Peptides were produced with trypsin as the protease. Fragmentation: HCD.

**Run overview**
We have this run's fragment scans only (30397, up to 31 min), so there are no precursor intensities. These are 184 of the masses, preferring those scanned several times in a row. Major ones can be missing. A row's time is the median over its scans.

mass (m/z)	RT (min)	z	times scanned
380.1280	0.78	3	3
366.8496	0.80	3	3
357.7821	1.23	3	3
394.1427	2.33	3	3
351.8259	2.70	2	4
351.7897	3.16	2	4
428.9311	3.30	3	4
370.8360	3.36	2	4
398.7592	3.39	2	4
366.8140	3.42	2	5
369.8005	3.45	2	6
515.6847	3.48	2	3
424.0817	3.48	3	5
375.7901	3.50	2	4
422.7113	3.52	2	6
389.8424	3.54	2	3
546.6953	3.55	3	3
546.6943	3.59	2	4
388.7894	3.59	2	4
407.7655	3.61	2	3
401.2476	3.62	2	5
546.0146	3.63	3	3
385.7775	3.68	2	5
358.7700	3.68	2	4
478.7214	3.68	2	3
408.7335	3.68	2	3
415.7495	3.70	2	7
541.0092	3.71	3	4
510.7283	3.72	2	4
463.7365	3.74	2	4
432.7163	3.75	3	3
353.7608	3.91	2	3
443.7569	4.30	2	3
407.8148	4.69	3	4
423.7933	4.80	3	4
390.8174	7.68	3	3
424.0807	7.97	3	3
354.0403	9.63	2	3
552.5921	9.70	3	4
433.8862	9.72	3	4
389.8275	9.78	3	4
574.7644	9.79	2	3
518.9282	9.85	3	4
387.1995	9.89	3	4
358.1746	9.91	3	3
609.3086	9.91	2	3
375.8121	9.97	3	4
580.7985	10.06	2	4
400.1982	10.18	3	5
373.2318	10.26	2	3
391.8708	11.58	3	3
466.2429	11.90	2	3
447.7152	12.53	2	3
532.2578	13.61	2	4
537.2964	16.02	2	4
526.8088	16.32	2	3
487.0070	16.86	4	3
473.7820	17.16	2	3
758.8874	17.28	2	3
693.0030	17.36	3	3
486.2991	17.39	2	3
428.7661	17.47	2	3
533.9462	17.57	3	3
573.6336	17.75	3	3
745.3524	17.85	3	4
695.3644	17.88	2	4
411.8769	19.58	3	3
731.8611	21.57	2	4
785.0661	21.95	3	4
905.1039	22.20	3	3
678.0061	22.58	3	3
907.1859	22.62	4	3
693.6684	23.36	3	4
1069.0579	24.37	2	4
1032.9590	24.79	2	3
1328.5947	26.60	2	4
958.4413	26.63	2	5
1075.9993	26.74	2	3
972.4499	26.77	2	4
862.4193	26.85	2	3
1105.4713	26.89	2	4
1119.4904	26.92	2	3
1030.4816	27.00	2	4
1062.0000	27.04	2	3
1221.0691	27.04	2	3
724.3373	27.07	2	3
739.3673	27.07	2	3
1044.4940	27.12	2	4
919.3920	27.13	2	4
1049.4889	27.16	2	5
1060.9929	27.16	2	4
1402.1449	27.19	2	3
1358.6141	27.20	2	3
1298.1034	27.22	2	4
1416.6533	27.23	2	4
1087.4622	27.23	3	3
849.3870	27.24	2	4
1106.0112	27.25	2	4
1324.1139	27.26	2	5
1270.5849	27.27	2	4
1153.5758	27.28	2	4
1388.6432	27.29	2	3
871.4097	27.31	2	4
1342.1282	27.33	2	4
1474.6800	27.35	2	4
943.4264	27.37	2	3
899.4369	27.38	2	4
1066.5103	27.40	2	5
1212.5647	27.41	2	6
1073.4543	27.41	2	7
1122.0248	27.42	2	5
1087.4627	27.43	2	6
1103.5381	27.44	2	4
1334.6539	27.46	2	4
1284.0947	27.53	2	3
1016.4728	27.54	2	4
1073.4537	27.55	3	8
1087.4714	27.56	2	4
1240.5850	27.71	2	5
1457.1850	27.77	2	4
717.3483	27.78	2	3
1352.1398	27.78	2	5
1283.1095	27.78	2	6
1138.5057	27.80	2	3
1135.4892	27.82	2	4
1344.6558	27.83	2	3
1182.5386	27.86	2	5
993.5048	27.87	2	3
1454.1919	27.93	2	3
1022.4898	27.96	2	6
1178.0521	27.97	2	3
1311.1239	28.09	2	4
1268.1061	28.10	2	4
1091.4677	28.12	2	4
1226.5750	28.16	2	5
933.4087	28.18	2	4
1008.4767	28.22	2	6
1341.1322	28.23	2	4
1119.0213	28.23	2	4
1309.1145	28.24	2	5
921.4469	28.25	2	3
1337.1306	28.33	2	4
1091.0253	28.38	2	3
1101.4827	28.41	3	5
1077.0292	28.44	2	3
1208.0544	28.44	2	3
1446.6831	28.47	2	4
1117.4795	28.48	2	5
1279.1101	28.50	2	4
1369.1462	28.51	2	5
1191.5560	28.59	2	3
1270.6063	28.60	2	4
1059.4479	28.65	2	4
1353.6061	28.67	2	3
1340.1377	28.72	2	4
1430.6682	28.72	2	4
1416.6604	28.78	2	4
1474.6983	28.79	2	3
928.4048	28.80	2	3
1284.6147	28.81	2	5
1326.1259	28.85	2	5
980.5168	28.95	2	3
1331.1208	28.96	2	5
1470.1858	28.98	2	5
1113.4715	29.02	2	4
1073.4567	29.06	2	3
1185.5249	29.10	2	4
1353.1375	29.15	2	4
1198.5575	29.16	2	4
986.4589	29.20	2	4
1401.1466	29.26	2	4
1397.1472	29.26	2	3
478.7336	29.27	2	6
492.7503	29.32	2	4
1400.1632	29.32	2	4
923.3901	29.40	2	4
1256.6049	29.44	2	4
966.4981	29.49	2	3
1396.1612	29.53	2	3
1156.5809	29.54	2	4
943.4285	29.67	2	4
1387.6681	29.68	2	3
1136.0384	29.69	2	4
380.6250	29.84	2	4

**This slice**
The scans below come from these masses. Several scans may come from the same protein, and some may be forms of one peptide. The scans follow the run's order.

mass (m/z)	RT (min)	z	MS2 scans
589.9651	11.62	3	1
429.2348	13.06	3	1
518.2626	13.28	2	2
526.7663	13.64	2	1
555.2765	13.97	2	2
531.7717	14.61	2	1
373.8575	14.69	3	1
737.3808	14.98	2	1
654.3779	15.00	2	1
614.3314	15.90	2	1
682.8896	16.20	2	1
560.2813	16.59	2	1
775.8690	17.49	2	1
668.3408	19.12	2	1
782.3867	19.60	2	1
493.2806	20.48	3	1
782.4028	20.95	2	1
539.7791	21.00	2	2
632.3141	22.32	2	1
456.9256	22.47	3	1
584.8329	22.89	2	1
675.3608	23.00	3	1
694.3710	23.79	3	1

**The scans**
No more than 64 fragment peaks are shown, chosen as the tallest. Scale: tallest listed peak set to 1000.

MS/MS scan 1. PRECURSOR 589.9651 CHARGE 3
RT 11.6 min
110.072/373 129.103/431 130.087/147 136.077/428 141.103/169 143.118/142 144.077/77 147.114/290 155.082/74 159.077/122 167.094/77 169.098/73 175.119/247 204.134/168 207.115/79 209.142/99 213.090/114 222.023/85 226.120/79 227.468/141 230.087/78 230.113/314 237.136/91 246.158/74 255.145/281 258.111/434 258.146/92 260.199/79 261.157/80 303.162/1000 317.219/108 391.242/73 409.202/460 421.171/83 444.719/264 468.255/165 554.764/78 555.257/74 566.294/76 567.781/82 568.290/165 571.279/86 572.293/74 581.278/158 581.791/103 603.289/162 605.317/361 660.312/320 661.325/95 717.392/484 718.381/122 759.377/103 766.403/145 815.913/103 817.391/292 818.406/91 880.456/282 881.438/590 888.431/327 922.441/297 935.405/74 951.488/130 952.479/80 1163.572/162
Sequence: HVRPDPDAYGSQQGLK
Est. probability: 99%
Assignments: y1 147.11, y2 260.20, y3 317.22, y7 717.39, y8 880.46, y9 951.49, y11 1163.57, y15^2+ 815.91, b2 237.14, b5 605.32, b5^2+ 303.16, b7 817.39, b7^2+ 409.20, b8 888.43, b8^2+ 444.72, b10^2+ 554.76, y1-H2O 129.10, y1-NH3 130.09, a2 209.14, PD internal 213.09, VRPD internal 468.26, imm. H 110.07, imm. Y 136.08

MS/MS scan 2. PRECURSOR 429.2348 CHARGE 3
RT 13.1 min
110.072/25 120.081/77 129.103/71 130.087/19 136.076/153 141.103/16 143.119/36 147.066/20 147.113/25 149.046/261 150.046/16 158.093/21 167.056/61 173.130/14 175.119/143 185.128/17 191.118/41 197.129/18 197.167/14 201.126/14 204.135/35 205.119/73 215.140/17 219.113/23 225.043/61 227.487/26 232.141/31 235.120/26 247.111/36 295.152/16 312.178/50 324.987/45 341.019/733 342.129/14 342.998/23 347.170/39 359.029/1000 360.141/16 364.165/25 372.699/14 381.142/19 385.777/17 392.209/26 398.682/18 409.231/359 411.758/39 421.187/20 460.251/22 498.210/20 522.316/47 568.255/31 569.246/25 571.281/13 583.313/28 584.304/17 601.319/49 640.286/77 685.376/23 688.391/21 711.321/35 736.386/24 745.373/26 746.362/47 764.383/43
Sequence: KIEETYLPHR
Est. probability: 99%
Assignments: y1 175.12, y2 312.18, y3 409.23, y3^2+ 205.12, y4 522.32, y5 685.38, b5 601.32, b6 764.38, y1-NH3 158.09, y2-NH3 295.15, y3-NH3 392.21, b5-H2O 583.31, a6 736.39, EET-H2O internal 342.13, EET internal 360.14, imm. H 110.07, imm. Y 136.08

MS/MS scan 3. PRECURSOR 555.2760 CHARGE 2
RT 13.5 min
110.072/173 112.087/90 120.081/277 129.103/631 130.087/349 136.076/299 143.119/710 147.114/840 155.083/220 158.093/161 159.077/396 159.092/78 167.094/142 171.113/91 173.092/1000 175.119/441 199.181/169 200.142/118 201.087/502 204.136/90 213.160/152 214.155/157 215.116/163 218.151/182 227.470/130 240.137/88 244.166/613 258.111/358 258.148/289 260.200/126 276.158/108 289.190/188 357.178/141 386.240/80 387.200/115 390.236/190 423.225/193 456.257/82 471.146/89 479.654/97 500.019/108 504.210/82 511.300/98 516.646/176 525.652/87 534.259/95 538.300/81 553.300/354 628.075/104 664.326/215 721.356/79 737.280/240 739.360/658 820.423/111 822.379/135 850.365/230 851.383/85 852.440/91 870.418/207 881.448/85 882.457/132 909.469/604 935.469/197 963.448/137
Sequence: AEGIE[Carbamidomethyl]YTAAK
Est. probability: 90%
Assignments: y1 147.11, y2 218.15, y3 289.19, y4 390.24, y5 553.30, y6 739.36, y7 852.44, y8 909.47, b2 201.09, b3 258.11, b9 963.45, y1-H2O 129.10, y1-NH3 130.09, y2-H2O 200.14, y6-H2O 721.36, a2 173.09, GIE[Carbamidomethyl] internal 357.18, imm. Y 136.08

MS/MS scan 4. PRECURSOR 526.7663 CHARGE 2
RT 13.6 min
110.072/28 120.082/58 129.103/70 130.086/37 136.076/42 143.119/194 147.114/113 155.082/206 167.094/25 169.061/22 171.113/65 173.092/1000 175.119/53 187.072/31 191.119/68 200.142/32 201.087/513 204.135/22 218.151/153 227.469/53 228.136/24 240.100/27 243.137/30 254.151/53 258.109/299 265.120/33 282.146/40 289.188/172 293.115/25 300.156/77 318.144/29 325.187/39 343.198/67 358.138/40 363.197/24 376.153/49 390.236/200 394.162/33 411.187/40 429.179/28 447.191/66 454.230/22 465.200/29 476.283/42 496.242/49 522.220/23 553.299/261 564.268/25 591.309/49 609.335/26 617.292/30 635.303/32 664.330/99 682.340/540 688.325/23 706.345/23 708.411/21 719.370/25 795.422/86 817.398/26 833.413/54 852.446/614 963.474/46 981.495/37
Relative to scan 3, this peptide measures about 57.02 Da lighter. Recurring here: scan 3's b2, b3, y1, y2, y3, y4 and y5. Moved by the same mass: that scan's y6 to 682.34, y7 to 795.42, y8 to 852.45.
Sequence: AEGIEYTAAK
Est. probability: 99%
Assignments: y1 147.11, y2 218.15, y3 289.19, y4 390.24, y5 553.30, y6 682.34, y7 795.42, y8 852.45, y9 981.50, b2 201.09, b3 258.11, y1-H2O 129.10, y1-NH3 130.09, y2-H2O 200.14, y6-H2O 664.33, y9-H2O 963.47, b3-H2O 240.10, a2 173.09, GI-CO internal 143.12, EG-H2O internal 169.06, GI internal 171.11, EG internal 187.07, IE internal 243.14, YT internal 265.12, EGI-H2O internal 282.15, EY internal 293.12, EGI internal 300.16, EYT-H2O internal 376.15, EYT internal 394.16, EYTA internal 465.20, imm. Y 136.08

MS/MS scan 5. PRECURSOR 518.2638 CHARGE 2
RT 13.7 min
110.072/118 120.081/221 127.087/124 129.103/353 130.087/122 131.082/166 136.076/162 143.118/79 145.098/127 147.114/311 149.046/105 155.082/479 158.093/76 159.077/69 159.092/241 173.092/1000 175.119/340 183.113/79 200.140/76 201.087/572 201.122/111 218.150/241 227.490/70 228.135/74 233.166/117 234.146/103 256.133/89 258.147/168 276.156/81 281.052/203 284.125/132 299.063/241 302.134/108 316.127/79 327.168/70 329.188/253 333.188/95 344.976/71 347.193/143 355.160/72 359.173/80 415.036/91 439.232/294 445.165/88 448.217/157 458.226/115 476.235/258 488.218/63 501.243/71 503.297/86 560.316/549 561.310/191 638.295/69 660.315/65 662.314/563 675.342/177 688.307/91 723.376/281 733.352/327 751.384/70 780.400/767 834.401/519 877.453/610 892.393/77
Sequence: [Carbamidomethyl]-TPGYGGSLAR
Est. probability: 85%
Assignments: y1 175.12, y5 503.30, y6 560.32, y7 723.38, y8 780.40, y9 877.45, y9^2+ 439.23, b1 159.08, b2 256.13, y1-NH3 158.09, a1 131.08, a2 228.14, GSL internal 258.15, imm. Y 136.08

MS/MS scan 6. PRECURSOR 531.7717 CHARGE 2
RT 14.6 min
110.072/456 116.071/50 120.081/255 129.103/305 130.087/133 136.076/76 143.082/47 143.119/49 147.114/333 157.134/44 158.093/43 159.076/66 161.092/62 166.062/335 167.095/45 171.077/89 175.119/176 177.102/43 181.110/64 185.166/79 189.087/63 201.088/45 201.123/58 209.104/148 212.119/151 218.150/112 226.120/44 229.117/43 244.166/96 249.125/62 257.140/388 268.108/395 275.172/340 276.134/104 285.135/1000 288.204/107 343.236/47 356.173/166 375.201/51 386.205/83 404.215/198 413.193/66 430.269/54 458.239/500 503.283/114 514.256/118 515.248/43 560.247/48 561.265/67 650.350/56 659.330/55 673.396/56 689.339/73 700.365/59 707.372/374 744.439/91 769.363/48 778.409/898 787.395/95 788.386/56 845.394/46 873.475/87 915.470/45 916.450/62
Sequence: FHAGFVEGAK
Est. probability: 99%
Assignments: y1 147.11, y2 218.15, y3 275.17, y4 404.22, y5 503.28, y6 650.35, y7 707.37, y8 778.41, y9 915.47, y9^2+ 458.24, b2 285.14, b3 356.17, b4 413.19, b6 659.33, b8 845.39, y1-H2O 129.10, y1-NH3 130.09, y2-NH3 201.12, y4-H2O 386.21, a2 257.14, HA-CO internal 181.11, HA internal 209.10, VE internal 229.12, AGF internal 276.13, AGFV internal 375.20, imm. H 110.07, imm. F 120.08

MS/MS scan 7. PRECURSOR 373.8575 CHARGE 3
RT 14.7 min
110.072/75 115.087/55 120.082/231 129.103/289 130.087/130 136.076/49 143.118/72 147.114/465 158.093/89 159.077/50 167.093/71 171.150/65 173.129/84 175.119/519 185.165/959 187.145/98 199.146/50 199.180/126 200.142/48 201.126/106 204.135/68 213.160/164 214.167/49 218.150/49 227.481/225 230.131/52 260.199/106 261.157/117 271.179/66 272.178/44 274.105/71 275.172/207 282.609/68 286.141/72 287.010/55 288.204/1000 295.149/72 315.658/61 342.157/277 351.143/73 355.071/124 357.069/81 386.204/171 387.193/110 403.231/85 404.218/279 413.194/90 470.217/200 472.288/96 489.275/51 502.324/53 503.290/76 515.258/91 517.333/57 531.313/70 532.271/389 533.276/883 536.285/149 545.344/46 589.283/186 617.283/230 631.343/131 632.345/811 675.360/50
Sequence: [Carbamidomethyl]-FHAGFVEGAK
Est. probability: 45%
Competing matches: FH[Carbamidomethyl]AGFVEGAK 25%
These differ only in where the modification sits.
Assignments for the leading candidate: y1 147.11, y2 218.15, y3 275.17, y4 404.22, b2 342.16, b3 413.19, b4 470.22, b5 617.28, y1-H2O 129.10, y1-NH3 130.09, y2-H2O 200.14, y2-NH3 201.13, y4-H2O 386.20, y4-NH3 387.19, y6-H2O 632.35, VEG internal 286.14, imm. H 110.07, imm. F 120.08

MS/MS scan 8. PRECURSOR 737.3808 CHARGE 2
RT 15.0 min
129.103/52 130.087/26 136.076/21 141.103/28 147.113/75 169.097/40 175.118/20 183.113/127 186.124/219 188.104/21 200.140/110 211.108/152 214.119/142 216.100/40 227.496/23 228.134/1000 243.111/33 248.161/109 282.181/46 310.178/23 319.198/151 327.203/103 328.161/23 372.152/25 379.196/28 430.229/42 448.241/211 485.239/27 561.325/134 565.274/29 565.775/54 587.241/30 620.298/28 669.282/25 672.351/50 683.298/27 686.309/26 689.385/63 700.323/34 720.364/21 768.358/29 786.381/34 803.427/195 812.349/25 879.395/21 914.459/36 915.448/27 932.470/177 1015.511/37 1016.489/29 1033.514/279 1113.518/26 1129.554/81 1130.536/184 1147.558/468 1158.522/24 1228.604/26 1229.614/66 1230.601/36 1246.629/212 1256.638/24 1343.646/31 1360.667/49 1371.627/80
Sequence: INVNTENQIEATK
Est. probability: 99%
Assignments: y1 147.11, y2 248.16, y3 319.20, y4 448.24, y5 561.33, y6 689.39, y7 803.43, y8 932.47, y9 1033.51, y10 1147.56, y11 1246.63, y12 1360.67, b2 228.13, b3 327.20, y1-H2O 129.10, y1-NH3 130.09, y4-H2O 430.23, y6-NH3 672.35, y8-H2O 914.46, y8-NH3 915.45, y9-H2O 1015.51, y9-NH3 1016.49, y10-H2O 1129.55, y10-NH3 1130.54, y10-H2O^2+ 565.27, y10-NH3^2+ 565.78, y12-NH3 1343.65, b2-NH3 211.11, b3-NH3 310.18, b7-NH3 768.36, a2 200.14, NV-CO internal 186.12, NT-CO internal 188.10, NV internal 214.12, NT internal 216.10, NQ internal 243.11, NVN internal 328.16, ENQ internal 372.15, ENQI internal 485.24

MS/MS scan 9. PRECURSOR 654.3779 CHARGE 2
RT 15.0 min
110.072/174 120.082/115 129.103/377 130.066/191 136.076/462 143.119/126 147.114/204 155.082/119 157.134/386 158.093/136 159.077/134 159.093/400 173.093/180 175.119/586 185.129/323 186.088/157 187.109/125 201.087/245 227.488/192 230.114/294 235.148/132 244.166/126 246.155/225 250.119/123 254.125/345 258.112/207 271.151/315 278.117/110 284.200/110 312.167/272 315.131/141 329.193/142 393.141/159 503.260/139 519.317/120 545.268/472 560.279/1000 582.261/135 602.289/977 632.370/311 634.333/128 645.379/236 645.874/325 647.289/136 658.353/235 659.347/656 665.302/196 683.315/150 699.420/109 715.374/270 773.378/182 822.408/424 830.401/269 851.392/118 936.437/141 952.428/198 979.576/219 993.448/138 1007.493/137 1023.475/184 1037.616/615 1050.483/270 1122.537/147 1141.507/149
Sequence: NRPQIIVGTPGR
Est. probability: 90%
Assignments: y1 175.12, y3 329.19, y7 699.42, y10 1037.62, y10^2+ 519.32, b2 271.15, b9 979.58, y1-NH3 158.09, y3-NH3 312.17, b2-NH3 254.13, parent-H2O^2+ 645.38, parent-NH3^2+ 645.87
Probably co-isolated: NAHSATTWSGQYVGGAEAR, charge 3, m/z 654.97; its peaks: b2 186.09, y2 246.16, y5 503.26, y6 560.28, y7 659.35, b7 683.32, y10 1007.49, b11 1141.51

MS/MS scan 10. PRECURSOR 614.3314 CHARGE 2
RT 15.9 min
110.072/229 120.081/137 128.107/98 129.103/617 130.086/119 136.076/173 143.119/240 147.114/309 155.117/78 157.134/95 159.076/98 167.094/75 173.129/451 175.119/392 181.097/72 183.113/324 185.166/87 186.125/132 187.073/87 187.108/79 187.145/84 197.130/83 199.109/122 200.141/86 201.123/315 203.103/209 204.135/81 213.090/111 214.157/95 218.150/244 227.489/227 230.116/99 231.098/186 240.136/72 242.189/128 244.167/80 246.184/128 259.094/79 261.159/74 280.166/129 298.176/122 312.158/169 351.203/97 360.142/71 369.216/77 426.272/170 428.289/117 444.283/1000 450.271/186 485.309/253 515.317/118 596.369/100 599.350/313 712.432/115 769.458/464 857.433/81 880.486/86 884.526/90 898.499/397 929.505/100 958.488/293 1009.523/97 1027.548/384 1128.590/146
Sequence: VTEEGLNGPIAK
Est. probability: 99%
Assignments: y1 147.11, y2 218.15, y4 428.29, y5 485.31, y6 599.35, y7 712.43, y8 769.46, y9 898.50, y10 1027.55, y11 1128.59, b2 201.12, y1-H2O 129.10, y1-NH3 130.09, y2-H2O 200.14, y9-H2O 880.49, y10-H2O 1009.52, b2-H2O 183.11, b3-H2O 312.16, a2 173.13, TEE internal 360.14

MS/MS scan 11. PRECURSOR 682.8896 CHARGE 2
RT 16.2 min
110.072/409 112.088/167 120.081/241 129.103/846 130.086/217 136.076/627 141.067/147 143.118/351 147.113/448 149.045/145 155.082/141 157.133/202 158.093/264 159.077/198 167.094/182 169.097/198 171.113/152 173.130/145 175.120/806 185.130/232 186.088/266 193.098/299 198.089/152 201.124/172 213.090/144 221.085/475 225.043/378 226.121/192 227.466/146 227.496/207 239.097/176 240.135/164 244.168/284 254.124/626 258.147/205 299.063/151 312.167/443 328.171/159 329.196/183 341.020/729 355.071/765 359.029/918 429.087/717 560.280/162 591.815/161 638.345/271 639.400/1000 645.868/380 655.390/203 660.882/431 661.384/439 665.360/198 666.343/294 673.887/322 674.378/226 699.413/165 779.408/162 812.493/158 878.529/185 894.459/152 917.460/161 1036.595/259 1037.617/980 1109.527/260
Compared with scan 9, this peptide measures about 57.02 Da heavier. Recurring here: that scan's y1, y3, y7 and y10. Moved by the same mass: that scan's b2 to 328.17, b9 to 1036.60.
Sequence: [Carbamidomethyl]-NRPQIIVGTPGR
Est. probability: 70%
Assignments: y1 175.12, y3 329.20, y7 699.41, y8 812.49, y10 1037.62, b2 328.17, b7 878.53, b9 1036.60, y1-NH3 158.09, y3-NH3 312.17, parent-H2O^2+ 673.89, parent-NH3^2+ 674.38, VGT-H2O internal 240.14, VGT internal 258.15, imm. R-NH3 112.09

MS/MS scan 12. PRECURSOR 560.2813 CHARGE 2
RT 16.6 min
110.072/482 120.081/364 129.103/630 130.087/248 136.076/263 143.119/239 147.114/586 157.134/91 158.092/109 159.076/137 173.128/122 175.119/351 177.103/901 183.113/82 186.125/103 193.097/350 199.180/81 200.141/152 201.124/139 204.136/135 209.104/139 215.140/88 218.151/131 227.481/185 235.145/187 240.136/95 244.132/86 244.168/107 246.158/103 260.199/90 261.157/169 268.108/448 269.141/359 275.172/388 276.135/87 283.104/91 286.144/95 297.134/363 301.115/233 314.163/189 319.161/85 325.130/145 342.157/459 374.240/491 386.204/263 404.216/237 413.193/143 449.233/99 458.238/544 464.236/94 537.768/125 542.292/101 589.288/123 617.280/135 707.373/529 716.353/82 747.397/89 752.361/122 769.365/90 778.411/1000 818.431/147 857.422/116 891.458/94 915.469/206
Against scan 6, this peptide measures about 57.02 Da heavier. Recurring here: that scan's y1, y2, y3, y4, y7, y8, y9 and y9^2+. Moved by the same mass: that scan's b2 to 342.16, b3 to 413.19, b6 to 716.35.
Sequence: [Carbamidomethyl]-FHAGFVEGAK
Est. probability: 90%
Assignments: y1 147.11, y2 218.15, y3 275.17, y4 404.22, y7 707.37, y8 778.41, y9 915.47, y9^2+ 458.24, b2 342.16, b3 413.19, b5 617.28, b6 716.35, y1-H2O 129.10, y1-NH3 130.09, y2-H2O 200.14, y2-NH3 201.12, y4-H2O 386.20, y9-H2O^2+ 449.23, a1 177.10, a2 314.16, a5 589.29, HA internal 209.10, AGF internal 276.14, imm. H 110.07, imm. F 120.08

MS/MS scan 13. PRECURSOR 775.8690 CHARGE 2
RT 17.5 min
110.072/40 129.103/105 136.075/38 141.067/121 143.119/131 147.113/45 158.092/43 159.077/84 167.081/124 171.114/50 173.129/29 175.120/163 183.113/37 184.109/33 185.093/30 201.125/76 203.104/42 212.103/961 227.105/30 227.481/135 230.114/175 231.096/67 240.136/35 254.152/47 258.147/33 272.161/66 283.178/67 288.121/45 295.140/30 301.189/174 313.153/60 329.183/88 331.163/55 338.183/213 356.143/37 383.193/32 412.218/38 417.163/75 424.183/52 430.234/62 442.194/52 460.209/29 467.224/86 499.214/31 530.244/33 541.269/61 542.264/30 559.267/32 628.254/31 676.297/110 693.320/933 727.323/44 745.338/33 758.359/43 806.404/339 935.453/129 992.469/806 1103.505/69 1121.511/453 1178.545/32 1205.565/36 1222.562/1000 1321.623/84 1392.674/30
Sequence: GTAVTEGEIPEEYR
Est. probability: 99%
Assignments: y1 175.12, y2 338.18, y3 467.22, y5 693.32, y6 806.40, y7 935.45, y8 992.47, y9 1121.51, y10 1222.56, y11 1321.62, y12 1392.67, b2 159.08, b3 230.11, b4 329.18, b5 430.23, b6 559.27, b8 745.34, y1-NH3 158.09, y5-NH3 676.30, y9-H2O 1103.51, b2-H2O 141.07, b3-H2O 212.10, b5-H2O 412.22, b6-H2O 541.27, b8-H2O 727.32, a4 301.19, AV-CO internal 143.12, AV internal 171.11, VT-CO internal 173.13, VT-H2O internal 183.11, VT internal 201.13, TE-CO internal 203.10, PE internal 227.11, TE internal 231.10, TAV-H2O internal 254.15, TAV internal 272.16, TEG internal 288.12, PEE internal 356.14, TEGE internal 417.16, imm. Y 136.08

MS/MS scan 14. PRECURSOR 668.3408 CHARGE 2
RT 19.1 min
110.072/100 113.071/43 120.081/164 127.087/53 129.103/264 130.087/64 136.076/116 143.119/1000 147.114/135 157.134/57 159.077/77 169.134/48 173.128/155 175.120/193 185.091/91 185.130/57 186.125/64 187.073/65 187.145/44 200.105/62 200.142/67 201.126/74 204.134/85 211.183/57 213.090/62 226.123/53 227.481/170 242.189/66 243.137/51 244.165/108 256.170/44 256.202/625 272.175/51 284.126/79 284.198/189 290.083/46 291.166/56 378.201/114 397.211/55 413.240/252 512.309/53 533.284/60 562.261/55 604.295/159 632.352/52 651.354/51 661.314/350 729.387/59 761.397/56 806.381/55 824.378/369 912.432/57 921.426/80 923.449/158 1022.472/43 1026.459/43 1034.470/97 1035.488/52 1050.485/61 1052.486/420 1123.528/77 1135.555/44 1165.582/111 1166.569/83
Sequence: [Carbamidomethyl]-IIEVYGPESSGK
Est. probability: 80%
Assignments: y1 147.11, y2 204.13, y3 291.17, y4 378.20, y6 604.30, y7 661.31, y8 824.38, y9 923.45, y10 1052.49, y11 1165.58, b2 284.20, b3 413.24, b4 512.31, y1-H2O 129.10, y1-NH3 130.09, y2-H2O 186.13, y8-H2O 806.38, y10-H2O 1034.47, a1 143.12, a2 256.20, IE internal 243.14, GPE internal 284.13, imm. Y 136.08

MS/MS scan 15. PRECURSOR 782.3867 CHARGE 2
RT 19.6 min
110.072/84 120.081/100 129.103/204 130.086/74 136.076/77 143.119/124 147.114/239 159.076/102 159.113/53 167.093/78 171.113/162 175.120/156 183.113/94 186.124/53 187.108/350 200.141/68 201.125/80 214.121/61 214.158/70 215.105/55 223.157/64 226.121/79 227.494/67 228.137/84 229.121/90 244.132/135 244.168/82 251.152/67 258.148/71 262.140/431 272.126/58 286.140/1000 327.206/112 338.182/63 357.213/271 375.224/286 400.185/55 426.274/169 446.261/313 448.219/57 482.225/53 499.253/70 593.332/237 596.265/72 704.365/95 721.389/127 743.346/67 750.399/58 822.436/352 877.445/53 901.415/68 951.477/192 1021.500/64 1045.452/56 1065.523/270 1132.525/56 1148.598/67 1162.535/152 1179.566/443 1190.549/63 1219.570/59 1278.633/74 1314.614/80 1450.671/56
Sequence: LGDVNNETQFALDK
Est. probability: 99%
Assignments: y1 147.11, y2 262.14, y3 375.22, y4 446.26, y5 593.33, y6 721.39, y7 822.44, y8 951.48, y9 1065.52, y10 1179.57, y11 1278.63, y13 1450.67, b2 171.11, b3 286.14, b5 499.25, y1-H2O 129.10, y1-NH3 130.09, y2-H2O 244.13, y3-H2O 357.21, y6-NH3 704.37, y10-NH3 1162.54, b5-NH3 482.23, b6-NH3 596.27, a2 143.12, a3 258.15, VN-CO internal 186.12, DV-CO internal 187.11, LD-CO internal 201.13, VN internal 214.12, DV internal 215.11, LD internal 229.12, GDV internal 272.13, TQFA internal 448.22, imm. F 120.08

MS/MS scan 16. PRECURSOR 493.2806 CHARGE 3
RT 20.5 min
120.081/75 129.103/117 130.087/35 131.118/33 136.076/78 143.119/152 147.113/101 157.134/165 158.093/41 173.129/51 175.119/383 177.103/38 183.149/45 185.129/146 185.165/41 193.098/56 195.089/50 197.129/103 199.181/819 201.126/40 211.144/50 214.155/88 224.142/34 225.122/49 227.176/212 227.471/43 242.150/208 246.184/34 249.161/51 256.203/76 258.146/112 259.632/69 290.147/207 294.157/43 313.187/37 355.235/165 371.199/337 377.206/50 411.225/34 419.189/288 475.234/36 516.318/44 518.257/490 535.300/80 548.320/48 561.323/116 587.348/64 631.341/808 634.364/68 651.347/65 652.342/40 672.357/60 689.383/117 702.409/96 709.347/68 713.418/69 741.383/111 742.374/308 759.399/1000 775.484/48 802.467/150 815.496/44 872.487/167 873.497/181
Sequence: GHVIQVMGPVVDVK
Est. probability: 90%
Assignments: y1 147.11, y2 246.18, y7 713.42, b2 195.09, b3 294.16, b5 535.30, b6 634.36, y1-H2O 129.10, y1-NH3 130.09

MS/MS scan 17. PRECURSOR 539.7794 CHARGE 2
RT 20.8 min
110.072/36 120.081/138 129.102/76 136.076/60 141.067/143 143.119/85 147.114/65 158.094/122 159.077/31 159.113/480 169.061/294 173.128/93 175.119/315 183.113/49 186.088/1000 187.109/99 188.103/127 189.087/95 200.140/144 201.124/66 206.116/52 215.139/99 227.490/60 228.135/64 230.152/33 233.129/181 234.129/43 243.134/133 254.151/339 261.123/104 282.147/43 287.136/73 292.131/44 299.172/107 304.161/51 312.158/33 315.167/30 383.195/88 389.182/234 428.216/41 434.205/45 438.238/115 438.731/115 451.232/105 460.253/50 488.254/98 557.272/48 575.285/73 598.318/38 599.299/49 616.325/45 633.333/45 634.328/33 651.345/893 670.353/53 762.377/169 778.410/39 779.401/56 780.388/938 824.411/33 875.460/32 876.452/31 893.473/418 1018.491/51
Sequence: ANIELSFER
Est. probability: 99%
Assignments: y1 175.12, y2 304.16, y3 451.23, y5 651.35, y6 780.39, y7 893.47, b2 186.09, b3 299.17, b4 428.22, y2-NH3 287.14, y3-NH3 434.21, y4-NH3^2+ 261.12, y5-H2O 633.33, y5-NH3 634.33, y6-H2O 762.38, y7-H2O 875.46, y7-NH3 876.45, y7-H2O^2+ 438.24, y7-NH3^2+ 438.73, b2-NH3 169.06, b3-NH3 282.15, a2 158.09, LS-CO internal 173.13, LS-H2O internal 183.11, NI-CO internal 200.14, LS internal 201.12, IE-CO internal 215.14, NI internal 228.14, IE internal 243.13, imm. F 120.08

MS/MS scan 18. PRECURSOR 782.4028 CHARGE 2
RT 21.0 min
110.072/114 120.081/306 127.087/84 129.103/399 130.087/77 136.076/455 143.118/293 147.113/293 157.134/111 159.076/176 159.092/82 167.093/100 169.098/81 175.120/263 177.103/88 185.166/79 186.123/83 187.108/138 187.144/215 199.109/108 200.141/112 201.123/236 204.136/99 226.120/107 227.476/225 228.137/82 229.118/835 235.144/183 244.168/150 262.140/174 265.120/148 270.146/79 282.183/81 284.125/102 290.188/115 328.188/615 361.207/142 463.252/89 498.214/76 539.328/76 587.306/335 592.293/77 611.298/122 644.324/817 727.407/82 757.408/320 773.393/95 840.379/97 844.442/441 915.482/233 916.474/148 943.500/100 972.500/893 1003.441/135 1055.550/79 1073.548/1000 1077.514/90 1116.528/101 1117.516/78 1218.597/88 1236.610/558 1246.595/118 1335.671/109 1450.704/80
Sequence: IDVYTGASLGPEVDK
Est. probability: 99%
Assignments: y1 147.11, y2 262.14, y3 361.21, y5 587.31, y6 644.32, y7 757.41, y8 844.44, y9 915.48, y10 972.50, y11 1073.55, y12 1236.61, y13 1335.67, y14 1450.70, b2 229.12, b3 328.19, b5 592.29, y1-H2O 129.10, y1-NH3 130.09, y12-H2O 1218.60, a2 201.12, parent-H2O^2+ 773.39, TG internal 159.08, YT internal 265.12, GPE internal 284.13, imm. Y 136.08

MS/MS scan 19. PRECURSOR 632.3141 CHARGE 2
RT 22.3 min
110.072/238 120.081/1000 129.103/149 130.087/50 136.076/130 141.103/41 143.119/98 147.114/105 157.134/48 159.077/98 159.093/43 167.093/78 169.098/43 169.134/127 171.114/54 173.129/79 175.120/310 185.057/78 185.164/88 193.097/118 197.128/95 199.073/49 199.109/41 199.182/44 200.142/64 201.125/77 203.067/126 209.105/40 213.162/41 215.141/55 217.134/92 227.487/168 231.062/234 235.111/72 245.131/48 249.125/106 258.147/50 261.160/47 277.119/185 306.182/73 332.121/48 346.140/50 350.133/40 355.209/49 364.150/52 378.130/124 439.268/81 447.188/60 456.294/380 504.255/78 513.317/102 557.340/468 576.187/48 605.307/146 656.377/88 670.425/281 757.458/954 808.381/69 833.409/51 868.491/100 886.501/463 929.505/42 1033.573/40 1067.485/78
Sequence: DDFESITPAIR
Est. probability: 99%
Assignments: y1 175.12, y4 456.29, y5 557.34, y6 670.43, y7 757.46, y8 886.50, y9 1033.57, b2 231.06, b3 378.13, y4-NH3 439.27, y8-H2O 868.49, a2 203.07, a3 350.13, PA-CO internal 141.10, PA internal 169.10, TP-CO internal 171.11, SI-CO internal 173.13, IT-H2O internal 197.13, TP internal 199.11, SI internal 201.13, IT internal 215.14, FE-CO internal 249.13, FE internal 277.12, FES-H2O internal 346.14, FES internal 364.15, imm. F 120.08

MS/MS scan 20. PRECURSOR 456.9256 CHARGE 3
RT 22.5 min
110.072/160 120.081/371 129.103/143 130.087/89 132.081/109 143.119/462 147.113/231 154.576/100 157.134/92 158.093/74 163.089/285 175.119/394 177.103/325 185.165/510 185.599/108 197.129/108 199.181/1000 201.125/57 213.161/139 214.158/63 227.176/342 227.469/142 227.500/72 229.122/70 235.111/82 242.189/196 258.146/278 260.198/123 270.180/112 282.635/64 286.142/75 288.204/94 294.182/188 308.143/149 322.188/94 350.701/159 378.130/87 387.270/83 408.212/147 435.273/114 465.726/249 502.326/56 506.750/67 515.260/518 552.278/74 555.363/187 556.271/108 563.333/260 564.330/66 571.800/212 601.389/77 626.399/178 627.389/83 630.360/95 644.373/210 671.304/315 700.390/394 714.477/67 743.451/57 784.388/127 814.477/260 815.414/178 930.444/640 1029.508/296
Sequence: IIIVDDHQLFR
Est. probability: 99%
Assignments: y1 175.12, y2 322.19, y3 435.27, y4 563.33, y5 700.39, y5^2+ 350.70, y6 815.41, y6^2+ 408.21, y7 930.44, y7^2+ 465.73, y8 1029.51, y8^2+ 515.26, y9^2+ 571.80, b2 227.18, y1-NH3 158.09, y8-NH3^2+ 506.75, a2 199.18, IV-CO internal 185.17, IV internal 213.16, imm. H 110.07, imm. F 120.08

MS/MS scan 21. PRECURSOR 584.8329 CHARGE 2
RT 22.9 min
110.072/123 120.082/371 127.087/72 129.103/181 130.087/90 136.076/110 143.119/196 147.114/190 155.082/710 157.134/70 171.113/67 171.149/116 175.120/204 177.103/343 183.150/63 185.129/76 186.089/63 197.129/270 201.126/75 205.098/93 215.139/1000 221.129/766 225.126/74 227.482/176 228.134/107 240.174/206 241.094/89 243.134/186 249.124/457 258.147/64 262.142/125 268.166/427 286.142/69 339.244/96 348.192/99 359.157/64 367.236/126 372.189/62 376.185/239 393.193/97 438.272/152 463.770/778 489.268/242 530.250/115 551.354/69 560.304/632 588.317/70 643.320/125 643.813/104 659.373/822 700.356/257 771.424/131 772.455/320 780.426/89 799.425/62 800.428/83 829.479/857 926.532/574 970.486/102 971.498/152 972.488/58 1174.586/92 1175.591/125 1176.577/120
Sequence: ELPGIVALNDK
Est. probability: 99%
Assignments: y1 147.11, y2 262.14, y3 376.19, y4 489.27, y5 560.30, y6 659.37, y7 772.46, y8 829.48, y9 926.53, y9^2+ 463.77, b2 243.13, y1-H2O 129.10, y1-NH3 130.09, y3-NH3 359.16, b2-H2O 225.13, a2 215.14, PG-CO internal 127.09, GI-CO internal 143.12, PG internal 155.08, AL-CO internal 157.13, GI internal 171.11, AL internal 185.13, LN internal 228.13, LPG internal 268.17, PGIV internal 367.24, PGIVA internal 438.27, PGIVAL internal 551.35

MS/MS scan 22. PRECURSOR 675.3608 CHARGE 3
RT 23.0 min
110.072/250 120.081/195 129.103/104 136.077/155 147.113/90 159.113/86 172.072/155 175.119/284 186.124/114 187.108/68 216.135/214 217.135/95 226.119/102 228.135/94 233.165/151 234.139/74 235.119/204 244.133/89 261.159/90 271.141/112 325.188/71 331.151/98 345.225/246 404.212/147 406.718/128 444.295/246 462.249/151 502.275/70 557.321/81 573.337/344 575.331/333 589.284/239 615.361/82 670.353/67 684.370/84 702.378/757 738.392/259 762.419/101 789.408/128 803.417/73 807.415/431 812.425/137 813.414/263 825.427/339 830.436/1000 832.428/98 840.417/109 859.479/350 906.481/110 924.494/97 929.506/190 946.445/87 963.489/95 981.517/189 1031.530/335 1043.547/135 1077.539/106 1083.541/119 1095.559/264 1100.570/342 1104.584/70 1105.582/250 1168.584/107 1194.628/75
Sequence: HPNILYSVGNVQEEVGLR
Est. probability: 99%
Assignments: y1 175.12, y3 345.23, y4 444.30, y5 573.34, y6 702.38, y7 830.44, y8 929.51, y9 1043.55, y10 1100.57, b2 235.12, b4 462.25, b5 575.33, b6 738.39, b7 825.43, b8 924.49, b9 981.52, b10 1095.56, b11 1194.63, b15^2+ 840.42, y6-H2O 684.37, y7-H2O 812.43, y7-NH3 813.41, y7-H2O^2+ 406.72, y10-NH3 1083.54, b3-H2O 331.15, b5-H2O 557.32, b7-H2O 807.42, b7-H2O^2+ 404.21, b8-H2O 906.48, b10-H2O 1077.54, SV-CO internal 159.11, GN internal 172.07, SV internal 187.11, NI internal 228.14, VGN internal 271.14, PNI internal 325.19, imm. H 110.07, imm. Y 136.08

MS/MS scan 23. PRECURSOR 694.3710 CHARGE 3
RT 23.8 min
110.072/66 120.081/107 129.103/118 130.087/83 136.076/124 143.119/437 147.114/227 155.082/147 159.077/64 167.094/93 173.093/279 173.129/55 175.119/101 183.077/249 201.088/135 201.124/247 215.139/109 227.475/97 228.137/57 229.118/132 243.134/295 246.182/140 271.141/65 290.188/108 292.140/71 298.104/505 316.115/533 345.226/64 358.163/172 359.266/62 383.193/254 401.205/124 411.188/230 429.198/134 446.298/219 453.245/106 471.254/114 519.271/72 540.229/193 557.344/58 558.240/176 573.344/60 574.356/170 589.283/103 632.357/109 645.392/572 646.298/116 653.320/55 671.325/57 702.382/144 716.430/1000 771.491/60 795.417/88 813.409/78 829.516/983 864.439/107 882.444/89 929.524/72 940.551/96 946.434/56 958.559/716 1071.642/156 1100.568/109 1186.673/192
Sequence: H[Carbamidomethyl]PNILYSVGNVQEEVGLR
Est. probability: 25%
Competing matches: [Carbamidomethyl]-HPNILYSVGNVQEEVGLR 15%
These differ only in where the modification sits.
Assignments for the leading candidate: y1 175.12, y3 345.23, y5 573.34, y6 702.38, y10 1100.57, b2 292.14, b4 519.27, b5 632.36, b6 795.42, b7 882.44, y7-NH3 813.41, b7-H2O 864.44, a1 167.09, imm. H 110.07, imm. Y 136.08

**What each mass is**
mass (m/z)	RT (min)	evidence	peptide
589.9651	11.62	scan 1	HVRPDPDAYGSQQGLK
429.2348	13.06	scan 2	KIEETYLPHR
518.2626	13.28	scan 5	[Carbamidomethyl]-TPGYGGSLAR
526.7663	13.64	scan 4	AEGIEYTAAK
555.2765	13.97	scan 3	AEGIE[Carbamidomethyl]YTAAK
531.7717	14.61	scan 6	FHAGFVEGAK
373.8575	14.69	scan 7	[Carbamidomethyl]-FHAGFVEGAK (only a guess)
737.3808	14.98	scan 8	INVNTENQIEATK
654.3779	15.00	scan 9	NRPQIIVGTPGR
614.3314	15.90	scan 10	VTEEGLNGPIAK
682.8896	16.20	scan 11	[Carbamidomethyl]-NRPQIIVGTPGR (uncertain)
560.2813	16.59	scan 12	[Carbamidomethyl]-FHAGFVEGAK
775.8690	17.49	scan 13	GTAVTEGEIPEEYR
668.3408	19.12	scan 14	[Carbamidomethyl]-IIEVYGPESSGK (uncertain)
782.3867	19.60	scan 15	LGDVNNETQFALDK
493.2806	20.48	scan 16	GHVIQVMGPVVDVK
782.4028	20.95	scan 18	IDVYTGASLGPEVDK
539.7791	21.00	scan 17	ANIELSFER
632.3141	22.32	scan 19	DDFESITPAIR
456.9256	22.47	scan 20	IIIVDDHQLFR
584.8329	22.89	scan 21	ELPGIVALNDK
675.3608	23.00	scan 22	HPNILYSVGNVQEEVGLR
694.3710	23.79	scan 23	H[Carbamidomethyl]PNILYSVGNVQEEVGLR (only a guess)